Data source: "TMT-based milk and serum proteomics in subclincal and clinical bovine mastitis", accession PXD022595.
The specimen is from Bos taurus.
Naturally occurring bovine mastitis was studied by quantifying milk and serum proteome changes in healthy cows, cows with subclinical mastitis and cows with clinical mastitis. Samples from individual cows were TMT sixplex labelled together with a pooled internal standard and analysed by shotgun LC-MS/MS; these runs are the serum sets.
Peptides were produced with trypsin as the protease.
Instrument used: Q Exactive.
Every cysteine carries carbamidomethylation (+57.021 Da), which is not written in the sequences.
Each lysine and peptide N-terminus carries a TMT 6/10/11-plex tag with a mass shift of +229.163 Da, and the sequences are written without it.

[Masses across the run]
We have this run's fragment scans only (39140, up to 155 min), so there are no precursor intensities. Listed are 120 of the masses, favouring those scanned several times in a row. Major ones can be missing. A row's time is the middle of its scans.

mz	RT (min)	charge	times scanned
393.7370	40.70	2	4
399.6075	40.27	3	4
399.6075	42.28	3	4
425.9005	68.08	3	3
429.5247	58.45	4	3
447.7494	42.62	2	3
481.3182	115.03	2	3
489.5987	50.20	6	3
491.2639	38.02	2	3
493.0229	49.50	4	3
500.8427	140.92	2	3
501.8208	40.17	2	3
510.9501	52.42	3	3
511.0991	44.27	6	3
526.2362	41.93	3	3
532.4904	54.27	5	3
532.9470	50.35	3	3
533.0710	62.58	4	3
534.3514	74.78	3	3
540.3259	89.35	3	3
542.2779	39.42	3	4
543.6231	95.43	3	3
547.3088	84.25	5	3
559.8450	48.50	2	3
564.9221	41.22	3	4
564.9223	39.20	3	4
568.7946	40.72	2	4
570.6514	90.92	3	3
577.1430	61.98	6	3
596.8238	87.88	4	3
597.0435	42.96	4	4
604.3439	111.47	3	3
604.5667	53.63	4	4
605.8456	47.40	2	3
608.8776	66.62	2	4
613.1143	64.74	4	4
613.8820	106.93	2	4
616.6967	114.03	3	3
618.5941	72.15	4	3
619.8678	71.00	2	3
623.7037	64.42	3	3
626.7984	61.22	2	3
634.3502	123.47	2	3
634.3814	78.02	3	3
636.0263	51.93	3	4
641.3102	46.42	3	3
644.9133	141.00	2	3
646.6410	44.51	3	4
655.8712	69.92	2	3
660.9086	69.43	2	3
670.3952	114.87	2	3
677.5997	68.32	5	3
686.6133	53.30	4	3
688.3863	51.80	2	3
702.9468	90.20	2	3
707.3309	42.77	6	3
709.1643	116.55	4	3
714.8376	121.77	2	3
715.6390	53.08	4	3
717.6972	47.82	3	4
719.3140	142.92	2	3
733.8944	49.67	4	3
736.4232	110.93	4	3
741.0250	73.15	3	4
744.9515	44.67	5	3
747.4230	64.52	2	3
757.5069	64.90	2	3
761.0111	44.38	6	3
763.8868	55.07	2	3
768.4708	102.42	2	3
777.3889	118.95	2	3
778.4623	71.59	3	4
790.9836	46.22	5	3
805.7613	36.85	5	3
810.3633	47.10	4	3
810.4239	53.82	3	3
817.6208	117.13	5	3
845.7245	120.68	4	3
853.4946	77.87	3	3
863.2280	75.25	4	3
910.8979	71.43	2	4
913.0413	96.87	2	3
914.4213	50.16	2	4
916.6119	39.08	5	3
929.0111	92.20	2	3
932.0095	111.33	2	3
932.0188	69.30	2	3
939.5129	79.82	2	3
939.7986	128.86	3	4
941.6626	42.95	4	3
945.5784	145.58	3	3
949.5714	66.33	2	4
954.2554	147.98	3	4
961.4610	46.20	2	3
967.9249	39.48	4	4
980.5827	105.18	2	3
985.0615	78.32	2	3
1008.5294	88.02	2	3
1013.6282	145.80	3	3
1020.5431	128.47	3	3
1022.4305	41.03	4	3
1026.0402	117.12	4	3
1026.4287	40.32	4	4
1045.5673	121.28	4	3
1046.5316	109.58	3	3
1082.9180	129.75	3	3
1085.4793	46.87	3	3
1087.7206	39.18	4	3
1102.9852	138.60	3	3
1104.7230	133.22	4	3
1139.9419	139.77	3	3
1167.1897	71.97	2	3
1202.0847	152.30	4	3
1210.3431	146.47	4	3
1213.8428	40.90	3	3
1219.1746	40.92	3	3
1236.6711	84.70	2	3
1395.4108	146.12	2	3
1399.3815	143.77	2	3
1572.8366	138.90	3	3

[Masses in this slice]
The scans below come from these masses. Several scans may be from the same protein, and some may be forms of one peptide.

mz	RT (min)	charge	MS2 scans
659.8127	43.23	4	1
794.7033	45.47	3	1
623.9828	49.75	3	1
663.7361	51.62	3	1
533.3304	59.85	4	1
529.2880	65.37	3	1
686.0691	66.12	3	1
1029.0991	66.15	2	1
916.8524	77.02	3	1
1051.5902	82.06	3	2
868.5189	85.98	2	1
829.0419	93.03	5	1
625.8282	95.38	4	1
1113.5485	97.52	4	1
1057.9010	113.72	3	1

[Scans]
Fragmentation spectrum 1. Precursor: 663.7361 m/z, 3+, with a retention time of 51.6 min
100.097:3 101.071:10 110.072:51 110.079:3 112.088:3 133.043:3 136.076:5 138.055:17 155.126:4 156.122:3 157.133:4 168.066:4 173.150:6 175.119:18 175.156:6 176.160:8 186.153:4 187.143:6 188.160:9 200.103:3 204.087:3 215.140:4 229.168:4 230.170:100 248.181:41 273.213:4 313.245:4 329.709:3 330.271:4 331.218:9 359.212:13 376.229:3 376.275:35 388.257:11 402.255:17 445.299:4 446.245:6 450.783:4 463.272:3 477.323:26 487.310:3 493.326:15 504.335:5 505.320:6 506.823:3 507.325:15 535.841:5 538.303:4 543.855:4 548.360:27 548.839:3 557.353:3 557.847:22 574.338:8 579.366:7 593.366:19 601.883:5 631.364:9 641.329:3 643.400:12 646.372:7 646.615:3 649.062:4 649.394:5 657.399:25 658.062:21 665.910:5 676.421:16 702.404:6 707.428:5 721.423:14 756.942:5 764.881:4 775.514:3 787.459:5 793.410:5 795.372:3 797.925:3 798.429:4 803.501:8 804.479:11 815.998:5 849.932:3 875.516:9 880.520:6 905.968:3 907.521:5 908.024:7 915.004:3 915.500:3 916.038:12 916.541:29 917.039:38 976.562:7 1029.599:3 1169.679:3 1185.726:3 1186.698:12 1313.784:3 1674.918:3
Annotation: 101.071 immonium Q, 230.170 cleaved tag, 329.709 y4-18^2+, 331.218 a1, 359.212 b1, 376.275 y1, 402.255 b3^2+, 446.245 b2, 450.783 b4^2+, 477.323 y2, 507.325 b5^2+, 548.360 y3, 548.839 b6-18^2+, 557.847 b6^2+, 593.366 b7^2+, 657.399 b8^2+, 658.062 parent-17^3+, 676.421 y4, 721.423 b9^2+, 756.942 b10^2+, 775.514 a3, 787.459 y5-17, 803.501 b3, 804.479 y5, 815.998 y11^2+, 875.516 y6, 976.562 y7, 1169.679 y9-17, 1185.726 b7, 1186.698 y9, 1313.784 b8
ID: ESKPLTAQQATK (almost certain, 99%)

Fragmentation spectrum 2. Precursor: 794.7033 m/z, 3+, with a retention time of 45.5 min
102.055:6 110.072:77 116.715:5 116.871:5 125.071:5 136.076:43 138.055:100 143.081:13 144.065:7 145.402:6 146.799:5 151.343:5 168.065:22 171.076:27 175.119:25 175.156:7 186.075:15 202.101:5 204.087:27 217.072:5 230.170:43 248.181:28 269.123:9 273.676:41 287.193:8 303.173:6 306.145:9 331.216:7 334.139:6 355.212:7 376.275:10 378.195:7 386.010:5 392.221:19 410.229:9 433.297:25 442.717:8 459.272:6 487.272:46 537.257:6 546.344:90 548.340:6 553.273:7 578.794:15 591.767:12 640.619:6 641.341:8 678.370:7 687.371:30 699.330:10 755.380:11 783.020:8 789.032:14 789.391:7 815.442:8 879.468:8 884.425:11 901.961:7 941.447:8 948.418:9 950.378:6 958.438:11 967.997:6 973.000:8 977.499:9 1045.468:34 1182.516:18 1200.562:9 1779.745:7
Annotation: 102.055 immonium E, 110.072 immonium H, 136.076 immonium Y, 175.119 y1, 230.170 cleaved tag, 269.123 internal-PGN, 287.193 b1, 303.173 y2, 459.272 a3, 487.272 b3, 553.273 y4, 591.767 y9^2+, 641.341 b5, 755.380 b6, 789.032 parent-17^3+, 884.425 b7, 941.447 b8, 948.418 y17^2+, 958.438 y7, 1045.468 y8, 1182.516 y9, 1200.562 b11
ID: GAEPGNEGSTAHSYNQYSQR (almost certain, 99%)

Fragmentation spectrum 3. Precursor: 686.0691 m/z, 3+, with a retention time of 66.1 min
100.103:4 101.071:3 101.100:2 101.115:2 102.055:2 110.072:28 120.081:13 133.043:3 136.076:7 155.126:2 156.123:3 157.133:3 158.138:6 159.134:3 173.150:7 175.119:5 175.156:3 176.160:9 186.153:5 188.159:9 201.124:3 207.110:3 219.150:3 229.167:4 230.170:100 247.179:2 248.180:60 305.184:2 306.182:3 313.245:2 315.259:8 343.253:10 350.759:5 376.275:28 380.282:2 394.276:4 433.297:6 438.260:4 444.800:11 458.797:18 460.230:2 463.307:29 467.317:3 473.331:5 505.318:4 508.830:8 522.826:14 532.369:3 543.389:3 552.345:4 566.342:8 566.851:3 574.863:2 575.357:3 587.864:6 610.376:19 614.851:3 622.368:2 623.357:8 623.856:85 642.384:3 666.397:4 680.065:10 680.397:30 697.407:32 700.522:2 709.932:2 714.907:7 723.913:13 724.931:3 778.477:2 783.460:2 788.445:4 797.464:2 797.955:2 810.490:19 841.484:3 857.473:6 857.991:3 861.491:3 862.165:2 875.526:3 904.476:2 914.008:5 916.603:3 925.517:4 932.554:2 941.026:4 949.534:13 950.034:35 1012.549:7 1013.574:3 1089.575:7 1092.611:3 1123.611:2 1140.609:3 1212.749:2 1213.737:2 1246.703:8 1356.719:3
Annotation: 101.071 immonium Q, 102.055 immonium E, 120.081 immonium F, 201.124 internal-LS, 230.170 cleaved tag, 315.259 a1, 343.253 b1, 350.759 b2^2+, 376.275 y1, 394.276 b3^2+, 458.797 b4^2+, 463.307 y2, 522.826 b5^2+, 566.342 b6^2+, 610.376 y3, 614.851 b7-18^2+, 623.856 b7^2+, 680.065 parent-18^3+, 680.397 b8^2+, 697.407 y4, 714.907 b9-18^2+, 723.913 b9^2+, 788.445 b10-18^2+, 810.490 y5, 857.473 y11^2+, 925.517 y6, 1012.549 y7, 1140.609 y8, 1246.703 b7
ID: IKSEQSDLSFSK (almost certain, 99%)

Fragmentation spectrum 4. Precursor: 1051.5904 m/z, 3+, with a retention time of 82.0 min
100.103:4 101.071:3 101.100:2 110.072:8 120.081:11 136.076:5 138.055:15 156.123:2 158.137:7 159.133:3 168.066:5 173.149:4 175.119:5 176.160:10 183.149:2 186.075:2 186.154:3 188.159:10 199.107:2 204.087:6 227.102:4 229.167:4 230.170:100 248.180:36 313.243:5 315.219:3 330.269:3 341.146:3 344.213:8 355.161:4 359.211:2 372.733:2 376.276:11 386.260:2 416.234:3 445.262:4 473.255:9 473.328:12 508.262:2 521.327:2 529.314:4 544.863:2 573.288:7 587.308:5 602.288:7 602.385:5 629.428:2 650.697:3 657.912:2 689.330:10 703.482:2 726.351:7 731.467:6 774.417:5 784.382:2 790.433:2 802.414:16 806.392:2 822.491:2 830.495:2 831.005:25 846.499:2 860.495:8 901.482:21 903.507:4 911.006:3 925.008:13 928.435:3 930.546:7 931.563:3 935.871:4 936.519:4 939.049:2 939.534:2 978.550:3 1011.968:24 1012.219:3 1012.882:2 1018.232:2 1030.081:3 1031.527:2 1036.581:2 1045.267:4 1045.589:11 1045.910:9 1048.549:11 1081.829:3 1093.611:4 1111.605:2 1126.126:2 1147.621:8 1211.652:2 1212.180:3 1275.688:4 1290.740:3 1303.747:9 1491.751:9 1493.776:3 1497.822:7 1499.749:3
Annotation: -
ID: no reliable match

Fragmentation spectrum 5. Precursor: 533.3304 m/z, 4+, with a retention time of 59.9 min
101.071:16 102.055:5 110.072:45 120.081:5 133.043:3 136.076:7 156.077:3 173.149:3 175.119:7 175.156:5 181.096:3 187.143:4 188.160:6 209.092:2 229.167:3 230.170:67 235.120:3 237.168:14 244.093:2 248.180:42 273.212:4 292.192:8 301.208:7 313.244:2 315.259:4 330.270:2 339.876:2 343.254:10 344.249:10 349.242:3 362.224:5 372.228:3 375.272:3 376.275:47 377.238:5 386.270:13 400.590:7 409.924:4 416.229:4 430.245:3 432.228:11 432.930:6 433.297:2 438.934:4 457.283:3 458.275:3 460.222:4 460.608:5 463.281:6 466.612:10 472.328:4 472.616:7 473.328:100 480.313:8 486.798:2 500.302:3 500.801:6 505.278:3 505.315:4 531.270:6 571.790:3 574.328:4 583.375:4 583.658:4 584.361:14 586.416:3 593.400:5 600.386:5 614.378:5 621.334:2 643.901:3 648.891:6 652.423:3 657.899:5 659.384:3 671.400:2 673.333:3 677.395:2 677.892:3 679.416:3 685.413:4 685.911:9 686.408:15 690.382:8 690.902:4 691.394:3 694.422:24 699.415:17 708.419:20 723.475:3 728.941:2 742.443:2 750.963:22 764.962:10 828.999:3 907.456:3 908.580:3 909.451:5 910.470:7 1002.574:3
Annotation: 101.071 immonium Q, 230.170 cleaved tag, 237.168 y2^2+, 339.876 b7^3+, 372.228 b8^3+, 376.275 y1, 386.270 b1, 409.924 b9^3+, 438.934 b10^3+, 457.283 b6-17^2+, 472.616 b11^3+, 473.328 y2, 500.302 b7-18^2+, 500.801 b7-17^2+, 583.375 y3-18, 584.361 y3-17, 614.378 b9^2+, 648.891 y10^2+, 657.899 b10^2+, 699.415 b11-18^2+, 708.419 b11^2+, 764.962 b12^2+, 828.999 b13^2+
ID: RPPRPPSPISTIQPK with an M+1 precursor (almost certain, 99%)

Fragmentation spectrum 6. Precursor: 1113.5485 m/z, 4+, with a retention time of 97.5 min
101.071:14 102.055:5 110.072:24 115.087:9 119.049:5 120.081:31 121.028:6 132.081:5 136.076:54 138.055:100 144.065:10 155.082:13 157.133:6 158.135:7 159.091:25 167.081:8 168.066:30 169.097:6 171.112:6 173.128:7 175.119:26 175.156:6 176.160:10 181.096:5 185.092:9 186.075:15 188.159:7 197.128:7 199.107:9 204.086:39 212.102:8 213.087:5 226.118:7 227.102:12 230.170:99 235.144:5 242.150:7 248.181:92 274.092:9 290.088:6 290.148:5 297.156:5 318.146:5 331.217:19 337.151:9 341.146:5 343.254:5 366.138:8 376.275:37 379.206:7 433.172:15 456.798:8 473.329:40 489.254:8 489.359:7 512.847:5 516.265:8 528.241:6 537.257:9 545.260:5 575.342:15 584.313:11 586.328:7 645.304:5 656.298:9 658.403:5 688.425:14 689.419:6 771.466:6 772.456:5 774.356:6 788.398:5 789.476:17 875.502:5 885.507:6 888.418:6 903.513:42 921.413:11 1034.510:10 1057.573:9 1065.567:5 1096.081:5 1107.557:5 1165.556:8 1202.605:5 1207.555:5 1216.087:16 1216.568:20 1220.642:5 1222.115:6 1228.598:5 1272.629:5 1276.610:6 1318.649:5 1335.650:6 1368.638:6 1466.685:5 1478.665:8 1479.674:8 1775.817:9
Annotation: 101.071 immonium Q, 102.055 immonium E, 110.072 immonium H, 120.081 immonium F, 136.076 immonium Y, 175.119 y1, 230.170 cleaved tag, 318.146 internal-PGY, 331.217 b1, 379.206 y3, 433.172 internal-PGYD, 516.265 y4, 528.241 internal-PGTSGQ, 575.342 b3, 645.304 y5, 688.425 b4, 771.466 b5-18, 774.356 y6, 789.476 b5, 885.507 b6-18, 888.418 y15^2+, 903.513 b6, 921.413 y7, 1034.510 y8, 1057.573 b8, 1165.556 y9, 1207.555 y22-17^2+, 1216.087 y22^2+, 1220.642 b9, 1272.629 y23^2+, 1318.649 b10-17, 1478.665 y12, 1479.674 y12 13C
ID: TPFITNPGYDTGN(+0.98)GIQLPGTSGQQPSLGQQMIFEEHGFR with an M+1 precursor (about even, 55%); or TPFITNPGYDTGNGIQLPGTSGQQPSLGQQMIFEEHGFR with an M+2 precursor (less likely, 15%)

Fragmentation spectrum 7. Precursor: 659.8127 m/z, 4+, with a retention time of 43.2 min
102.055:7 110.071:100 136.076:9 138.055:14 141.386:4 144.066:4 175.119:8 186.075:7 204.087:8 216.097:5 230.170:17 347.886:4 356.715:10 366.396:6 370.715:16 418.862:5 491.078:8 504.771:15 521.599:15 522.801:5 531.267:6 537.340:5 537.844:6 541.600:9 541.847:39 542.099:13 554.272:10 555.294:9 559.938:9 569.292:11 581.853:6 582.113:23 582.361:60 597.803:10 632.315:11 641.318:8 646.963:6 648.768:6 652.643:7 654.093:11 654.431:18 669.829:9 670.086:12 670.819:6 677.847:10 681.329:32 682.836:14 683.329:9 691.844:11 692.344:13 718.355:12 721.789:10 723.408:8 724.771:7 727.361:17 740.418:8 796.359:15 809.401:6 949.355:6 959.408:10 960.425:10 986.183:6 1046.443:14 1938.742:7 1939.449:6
Annotation: 102.055 immonium E, 110.071 immonium H, 136.076 immonium Y, 175.119 y1, 216.097 internal-SQ, 230.170 cleaved tag, 370.715 b5^2+, 504.771 b8^2+, 559.938 b15^3+, 569.292 b9^2+, 597.803 b10^2+, 632.315 b11-18^2+, 641.318 b11^2+, 652.643 b17^3+, 681.329 y5, 682.836 b12-18^2+, 683.329 b12-17^2+, 691.844 b12^2+, 692.344 b12^2+ 13C, 718.355 b13-18^2+, 727.361 b13^2+, 740.418 b5, 796.359 y6, 959.408 y7, 1046.443 y8
ID: RPGAEPGNEGSTAHSYN(+0.98)QYSQR (almost certain, 98%)

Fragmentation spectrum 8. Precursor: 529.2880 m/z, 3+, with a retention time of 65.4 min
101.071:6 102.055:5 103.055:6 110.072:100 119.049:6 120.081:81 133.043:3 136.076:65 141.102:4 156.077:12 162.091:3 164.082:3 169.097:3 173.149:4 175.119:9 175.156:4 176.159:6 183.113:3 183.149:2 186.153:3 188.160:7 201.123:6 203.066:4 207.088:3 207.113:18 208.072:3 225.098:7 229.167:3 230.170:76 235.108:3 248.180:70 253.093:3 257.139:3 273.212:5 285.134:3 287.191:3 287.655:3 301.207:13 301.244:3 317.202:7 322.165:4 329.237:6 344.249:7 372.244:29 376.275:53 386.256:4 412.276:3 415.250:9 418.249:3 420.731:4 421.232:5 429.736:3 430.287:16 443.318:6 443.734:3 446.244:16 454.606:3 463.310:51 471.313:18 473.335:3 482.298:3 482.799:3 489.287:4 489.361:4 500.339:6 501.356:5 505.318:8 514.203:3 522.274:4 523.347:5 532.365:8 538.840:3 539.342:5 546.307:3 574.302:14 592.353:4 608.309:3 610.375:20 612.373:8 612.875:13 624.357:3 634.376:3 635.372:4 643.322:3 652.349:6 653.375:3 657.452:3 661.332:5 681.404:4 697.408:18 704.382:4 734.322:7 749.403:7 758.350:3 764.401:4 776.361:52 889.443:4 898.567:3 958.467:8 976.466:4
Relative to scan 3, this peptide measures about 470.34 Da lighter. The peaks in common include scan 3's y1, y2, y3 and y4. Moved by the same mass: scan 3's b7 to 776.361 (b5 here).
Annotation: 101.071 immonium Q, 102.055 immonium E, 120.081 immonium F, 230.170 cleaved tag, 317.202 b1, 376.275 y1, 418.249 a2, 446.244 b2, 463.310 y2, 546.307 a3, 574.302 b3, 610.375 y3, 643.322 b4-18, 661.332 b4, 697.408 y4, 758.350 b5-18, 776.361 b5, 889.443 b6, 958.467 b7-18
ID: SEQSDLSFSK (almost certain, 99%)

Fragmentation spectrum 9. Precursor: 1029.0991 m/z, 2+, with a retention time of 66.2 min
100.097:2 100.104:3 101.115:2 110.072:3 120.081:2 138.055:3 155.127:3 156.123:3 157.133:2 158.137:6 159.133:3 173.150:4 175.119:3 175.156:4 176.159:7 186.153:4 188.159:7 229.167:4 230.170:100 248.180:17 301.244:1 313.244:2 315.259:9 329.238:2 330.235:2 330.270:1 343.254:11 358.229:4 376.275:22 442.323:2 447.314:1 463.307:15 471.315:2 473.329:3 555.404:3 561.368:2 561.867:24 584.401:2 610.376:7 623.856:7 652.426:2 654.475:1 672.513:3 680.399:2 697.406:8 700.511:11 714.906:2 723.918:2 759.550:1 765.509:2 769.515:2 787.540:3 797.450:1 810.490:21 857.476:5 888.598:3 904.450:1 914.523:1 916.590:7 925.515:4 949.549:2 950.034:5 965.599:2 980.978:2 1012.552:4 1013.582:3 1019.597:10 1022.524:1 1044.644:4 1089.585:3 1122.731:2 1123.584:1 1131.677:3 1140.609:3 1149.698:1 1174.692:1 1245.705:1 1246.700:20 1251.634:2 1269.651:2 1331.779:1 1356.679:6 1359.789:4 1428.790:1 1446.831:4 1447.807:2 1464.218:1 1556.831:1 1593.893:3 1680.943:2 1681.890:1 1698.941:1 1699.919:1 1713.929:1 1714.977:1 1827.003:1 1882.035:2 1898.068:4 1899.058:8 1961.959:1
Annotation: 120.081 immonium F, 230.170 cleaved tag, 315.259 a1, 343.254 b1, 376.275 y1, 463.307 y2, 610.376 y3, 623.856 b7^2+, 672.513 a2, 680.399 b8^2+, 697.406 y4, 700.511 b2, 714.906 b9-18^2+, 723.918 b9^2+, 759.550 a3, 787.540 b3, 797.450 b10^2+, 810.490 y5, 857.476 y11^2+, 916.590 b4, 925.515 y6, 1012.552 y7, 1019.597 parent-18^2+, 1044.644 b5, 1123.584 y8-17, 1131.677 b6, 1140.609 y8, 1246.700 b7, 1251.634 y9-18, 1269.651 y9, 1356.679 y10, 1359.789 b8, 1446.831 b9, 1593.893 b10, 1713.929 y11
ID: IKSEQSDLSFSK with an M+1 precursor (almost certain, 99%)

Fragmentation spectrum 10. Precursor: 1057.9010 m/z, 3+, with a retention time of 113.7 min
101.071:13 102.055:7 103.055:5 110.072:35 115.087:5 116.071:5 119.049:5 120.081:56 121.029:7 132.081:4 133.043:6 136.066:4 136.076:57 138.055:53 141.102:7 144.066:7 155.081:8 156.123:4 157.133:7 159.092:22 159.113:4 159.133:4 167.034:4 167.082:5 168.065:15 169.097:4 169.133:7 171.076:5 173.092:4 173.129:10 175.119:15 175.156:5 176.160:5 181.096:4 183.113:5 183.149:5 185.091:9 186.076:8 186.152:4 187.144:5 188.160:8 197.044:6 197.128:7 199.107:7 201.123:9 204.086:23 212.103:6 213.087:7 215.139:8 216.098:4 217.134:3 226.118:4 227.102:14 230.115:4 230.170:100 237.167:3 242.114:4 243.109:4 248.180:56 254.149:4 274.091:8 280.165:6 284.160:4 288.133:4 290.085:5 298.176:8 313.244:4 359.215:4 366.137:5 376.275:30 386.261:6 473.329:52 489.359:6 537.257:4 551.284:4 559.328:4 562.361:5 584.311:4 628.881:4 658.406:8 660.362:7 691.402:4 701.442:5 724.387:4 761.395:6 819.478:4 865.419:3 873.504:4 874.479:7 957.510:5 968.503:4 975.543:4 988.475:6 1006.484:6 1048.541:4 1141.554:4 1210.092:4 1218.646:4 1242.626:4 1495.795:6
Annotation: -
ID: unassigned

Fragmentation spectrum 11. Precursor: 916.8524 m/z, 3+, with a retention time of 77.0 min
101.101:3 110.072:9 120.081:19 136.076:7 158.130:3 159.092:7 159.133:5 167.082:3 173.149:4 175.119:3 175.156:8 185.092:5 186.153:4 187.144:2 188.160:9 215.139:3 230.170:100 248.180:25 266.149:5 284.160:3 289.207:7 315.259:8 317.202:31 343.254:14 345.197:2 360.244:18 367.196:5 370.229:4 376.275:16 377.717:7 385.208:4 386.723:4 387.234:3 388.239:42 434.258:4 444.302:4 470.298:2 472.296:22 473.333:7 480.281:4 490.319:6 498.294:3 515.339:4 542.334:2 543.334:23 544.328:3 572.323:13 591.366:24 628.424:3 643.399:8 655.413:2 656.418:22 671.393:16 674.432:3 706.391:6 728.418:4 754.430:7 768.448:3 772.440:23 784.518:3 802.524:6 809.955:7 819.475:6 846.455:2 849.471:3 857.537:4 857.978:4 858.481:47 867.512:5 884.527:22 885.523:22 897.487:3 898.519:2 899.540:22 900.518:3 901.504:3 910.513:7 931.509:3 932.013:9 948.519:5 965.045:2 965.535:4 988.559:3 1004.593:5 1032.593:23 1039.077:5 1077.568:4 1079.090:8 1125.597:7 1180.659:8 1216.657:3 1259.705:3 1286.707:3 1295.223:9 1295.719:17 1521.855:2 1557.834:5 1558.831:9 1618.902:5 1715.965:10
Annotation: 110.072 immonium H, 120.081 immonium F, 136.076 immonium Y, 175.119 y1, 230.170 cleaved tag, 444.302 a2, 472.296 b2, 754.430 b5-18, 772.440 b5, 867.512 b6-18, 885.523 b6
ID: Q(+0.98)LVNSLPPYKEISVHVFYR (more likely than not, 65%); or QLVN(+0.98)SLPPYKEISVHVFYR (less likely, 5%)

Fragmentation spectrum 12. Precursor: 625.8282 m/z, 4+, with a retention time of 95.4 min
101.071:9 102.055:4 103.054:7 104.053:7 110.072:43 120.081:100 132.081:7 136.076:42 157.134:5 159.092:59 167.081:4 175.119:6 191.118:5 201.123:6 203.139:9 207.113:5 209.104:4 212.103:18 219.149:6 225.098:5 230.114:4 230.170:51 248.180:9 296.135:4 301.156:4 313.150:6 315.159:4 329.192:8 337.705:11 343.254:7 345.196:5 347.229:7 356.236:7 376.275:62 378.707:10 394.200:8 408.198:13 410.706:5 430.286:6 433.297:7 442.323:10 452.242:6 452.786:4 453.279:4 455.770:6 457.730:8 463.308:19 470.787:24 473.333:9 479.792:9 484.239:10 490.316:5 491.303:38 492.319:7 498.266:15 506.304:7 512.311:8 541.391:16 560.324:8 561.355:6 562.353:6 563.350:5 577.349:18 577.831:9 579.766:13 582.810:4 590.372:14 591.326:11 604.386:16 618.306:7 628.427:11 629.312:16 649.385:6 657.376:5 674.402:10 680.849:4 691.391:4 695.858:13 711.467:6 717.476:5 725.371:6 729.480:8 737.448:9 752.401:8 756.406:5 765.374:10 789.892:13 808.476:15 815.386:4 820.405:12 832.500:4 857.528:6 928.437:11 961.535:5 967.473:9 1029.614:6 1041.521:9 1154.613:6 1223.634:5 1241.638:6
Annotation: 102.055 immonium E, 110.072 immonium H, 120.081 immonium F, 136.076 immonium Y, 159.092 immonium W, 201.123 internal-LS, 209.104 internal-HA, 212.103 internal-PN, 225.098 internal-SH, 230.170 cleaved tag, 296.135 internal-SHA, 313.150 internal-TPN, 329.192 y4-17^2+, 337.705 y4^2+, 345.196 b1, 376.275 y1, 463.308 y2, 560.324 y3-17, 577.349 y3, 618.306 b3, 657.376 y4-17, 674.402 y4, 680.849 b9-18^2+, 725.371 b10^2+, 765.374 b4, 789.892 b11^2+, 928.437 b5, 1041.521 b6, 1154.613 b7, 1223.634 b8-18, 1241.638 b8
ID: DWSFYLLSHAEFTPNSK (almost certain, 99%)

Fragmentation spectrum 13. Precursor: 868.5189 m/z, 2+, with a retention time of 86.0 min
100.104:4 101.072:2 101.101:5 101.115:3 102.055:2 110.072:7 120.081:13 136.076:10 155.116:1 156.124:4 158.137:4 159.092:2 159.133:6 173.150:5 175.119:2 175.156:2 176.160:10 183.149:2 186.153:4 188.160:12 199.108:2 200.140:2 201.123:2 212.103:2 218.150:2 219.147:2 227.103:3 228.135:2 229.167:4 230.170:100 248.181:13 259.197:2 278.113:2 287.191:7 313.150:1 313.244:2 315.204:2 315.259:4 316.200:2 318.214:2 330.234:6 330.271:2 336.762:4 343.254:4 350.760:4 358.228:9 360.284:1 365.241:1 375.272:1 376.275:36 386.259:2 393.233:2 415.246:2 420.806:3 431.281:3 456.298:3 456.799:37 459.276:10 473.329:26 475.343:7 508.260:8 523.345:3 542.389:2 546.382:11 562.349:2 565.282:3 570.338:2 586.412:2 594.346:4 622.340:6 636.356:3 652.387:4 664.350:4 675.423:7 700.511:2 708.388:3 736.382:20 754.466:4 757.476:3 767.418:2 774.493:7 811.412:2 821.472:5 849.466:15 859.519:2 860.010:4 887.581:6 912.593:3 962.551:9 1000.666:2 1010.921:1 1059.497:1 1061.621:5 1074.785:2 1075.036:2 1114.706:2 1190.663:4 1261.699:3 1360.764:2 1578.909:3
Annotation: 102.055 immonium E, 136.076 immonium Y, 230.170 cleaved tag, 259.197 a1, 287.191 b1, 330.234 a2, 358.228 b2, 376.275 y1, 431.281 a3, 459.276 b3, 475.343 y2, 546.382 y3, 594.346 a4, 622.340 b4, 675.423 y4, 708.388 a5, 736.382 b5, 774.493 y5, 821.472 a6, 849.466 b6, 859.519 parent-18^2+, 860.010 parent-17^2+, 887.581 y6, 962.551 b7, 1000.666 y7, 1061.621 b8, 1114.706 y8, 1190.663 b9, 1261.699 b10, 1360.764 b11
ID: GATYNIIVEAVK (almost certain, 99%)

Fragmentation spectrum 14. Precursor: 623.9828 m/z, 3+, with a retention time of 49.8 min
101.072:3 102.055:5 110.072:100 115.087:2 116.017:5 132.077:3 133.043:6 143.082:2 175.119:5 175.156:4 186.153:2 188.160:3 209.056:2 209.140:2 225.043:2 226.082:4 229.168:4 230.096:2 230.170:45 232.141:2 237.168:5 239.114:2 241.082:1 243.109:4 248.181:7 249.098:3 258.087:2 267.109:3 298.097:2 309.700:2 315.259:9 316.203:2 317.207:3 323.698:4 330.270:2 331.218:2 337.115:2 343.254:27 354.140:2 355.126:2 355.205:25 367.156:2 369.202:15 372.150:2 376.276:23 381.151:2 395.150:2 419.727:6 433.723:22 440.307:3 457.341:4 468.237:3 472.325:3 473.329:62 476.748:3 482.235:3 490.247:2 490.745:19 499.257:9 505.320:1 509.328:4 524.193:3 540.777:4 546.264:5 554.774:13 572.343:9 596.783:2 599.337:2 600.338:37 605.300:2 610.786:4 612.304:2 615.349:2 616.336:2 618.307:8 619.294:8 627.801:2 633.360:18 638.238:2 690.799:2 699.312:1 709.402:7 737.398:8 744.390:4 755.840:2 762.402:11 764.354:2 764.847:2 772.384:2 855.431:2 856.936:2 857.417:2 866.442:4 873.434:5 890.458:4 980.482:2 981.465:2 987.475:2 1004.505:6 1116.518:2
Annotation: 101.072 immonium Q, 102.055 immonium E, 110.072 immonium H, 133.043 immonium C(cam), 230.170 cleaved tag, 237.168 y2^2+, 239.114 internal-HE-28, 243.109 internal-NQ, 249.098 internal-HE-18, 267.109 internal-HE, 298.097 internal-CH, 315.259 a1, 343.254 b1, 354.140 internal-ENQ-18, 369.202 b4^2+, 372.150 internal-ENQ, 376.276 y1, 381.151 internal-HEN, 395.150 internal-PCH, 433.723 b5^2+, 440.307 b2, 473.329 y2, 482.235 b6-17^2+, 490.745 b6^2+, 524.193 internal-PCHE, 546.264 b7-17^2+, 554.774 b7^2+, 572.343 a3, 600.338 b3, 610.786 b8-17^2+, 615.349 y3-18, 616.336 y3-17, 618.307 parent-17^3+, 619.294 b8^2+, 633.360 y3, 638.238 internal-PCHEN, 690.799 b9-17^2+, 699.312 b9^2+, 709.402 a4, 737.398 b4, 744.390 y4-18, 755.840 y10-17^2+, 762.402 y4, 764.354 y10^2+, 866.442 b5, 873.434 y5-17, 890.458 y5, 980.482 b6, 987.475 y6-17, 1004.505 y6, 1116.518 y7-17
ID: LPCHENQECPK (almost certain, 99%)

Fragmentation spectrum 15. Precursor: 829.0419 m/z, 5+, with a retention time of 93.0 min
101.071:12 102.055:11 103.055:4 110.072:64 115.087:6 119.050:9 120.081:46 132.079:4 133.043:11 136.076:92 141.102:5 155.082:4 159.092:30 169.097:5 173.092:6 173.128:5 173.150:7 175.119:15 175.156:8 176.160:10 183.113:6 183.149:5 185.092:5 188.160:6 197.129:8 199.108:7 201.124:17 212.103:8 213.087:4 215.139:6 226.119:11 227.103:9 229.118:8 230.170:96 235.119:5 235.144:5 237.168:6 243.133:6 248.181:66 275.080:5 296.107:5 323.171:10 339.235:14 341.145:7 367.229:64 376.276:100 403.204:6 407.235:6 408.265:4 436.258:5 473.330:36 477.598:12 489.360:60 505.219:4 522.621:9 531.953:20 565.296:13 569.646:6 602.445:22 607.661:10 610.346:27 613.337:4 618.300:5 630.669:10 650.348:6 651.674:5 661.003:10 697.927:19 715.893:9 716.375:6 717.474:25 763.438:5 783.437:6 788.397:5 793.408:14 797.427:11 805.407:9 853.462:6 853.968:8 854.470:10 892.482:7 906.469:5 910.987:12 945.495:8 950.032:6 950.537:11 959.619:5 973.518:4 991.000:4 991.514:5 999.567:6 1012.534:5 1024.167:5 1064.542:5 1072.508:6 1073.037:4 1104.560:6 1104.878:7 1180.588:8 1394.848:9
Annotation: 101.071 immonium Q, 102.055 immonium E, 110.072 immonium H, 120.081 immonium F, 133.043 immonium C(cam), 136.076 immonium Y, 199.108 internal-PE-28, 201.124 internal-ID-28, 212.103 internal-PN, 215.139 internal-IE-28, 226.119 internal-PQ, 227.103 internal-PE, 229.118 internal-ID, 230.170 cleaved tag, 235.119 internal-HP, 243.133 internal-IE, 275.080 internal-NC, 323.171 internal-PPQ, 339.235 a1, 367.229 b1, 376.276 y1, 403.204 b5^2+, 407.235 b7^3+, 436.258 internal-PPQI, 477.598 b9^3+, 489.360 y2, 505.219 internal-YGFH, 531.953 b10^3+, 565.296 internal-PPQIE, 569.646 b11^3+, 602.445 y3, 607.661 b12^3+, 610.346 b7^2+, 661.003 b13^3+, 697.927 y10^2+, 715.893 b9^2+, 717.474 y4, 797.427 b10^2+, 805.407 b5, 853.462 internal-PPEDGK, 853.968 b11^2+, 854.470 b11^2+ 13C, 910.987 b12^2+, 950.032 y14^2+, 950.537 y14^2+ 13C, 991.000 b13^2+, 999.567 y15^2+, 1104.560 b24^3+, 1180.588 b26^3+, 1394.848 y10
ID: HPPEDGKPNYLNCYVYGFHPPQIEIDLLK (almost certain, 99%)

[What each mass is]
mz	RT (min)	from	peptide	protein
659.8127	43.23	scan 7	RPGAEPGNEGSTAHSYN(+0.98)QYSQR	FN1
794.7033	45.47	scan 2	GAEPGNEGSTAHSYNQYSQR	FN1
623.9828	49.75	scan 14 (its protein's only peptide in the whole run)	LPCHENQECPK	FBLN1 (rests on one peptide)
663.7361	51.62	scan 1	ESKPLTAQQATK	FN1
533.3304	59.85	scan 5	RPPRPPSPISTIQPK with an M+1 precursor	C8G
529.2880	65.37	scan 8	SEQSDLSFSK	B2M
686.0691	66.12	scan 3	IKSEQSDLSFSK	B2M
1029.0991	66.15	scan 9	IKSEQSDLSFSK with an M+1 precursor	B2M
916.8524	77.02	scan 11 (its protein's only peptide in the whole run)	Q(+0.98)LVNSLPPYKEISVHVFYR (uncertain)	PPARD, if the peptide is right (rests on one peptide)
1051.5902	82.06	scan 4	unknown	-
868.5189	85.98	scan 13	GATYNIIVEAVK	FN1
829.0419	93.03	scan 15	HPPEDGKPNYLNCYVYGFHPPQIEIDLLK	B2M
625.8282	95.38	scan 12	DWSFYLLSHAEFTPNSK	B2M
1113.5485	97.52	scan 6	TPFITNPGYDTGN(+0.98)GIQLPGTSGQQPSLGQQMIFEEHGFR with an M+1 precursor (uncertain)	FN1, if the peptide is right
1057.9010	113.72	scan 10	unknown	-

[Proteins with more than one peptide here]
- Scans 1, 2, 7 and 13: 4 peptides of Fibronectin (FN1, P07589). These scans cover residues 986-997, 2257-2268 and 2427-2448 of its 2478 residues. Scan 6 may belong here too.
- Scans 3, 8, 9, 12 and 15: 4 peptides of Beta-2-microglobulin (B2M, P01888). These scans cover residues 33-61 and 66-94 of its 118 residues.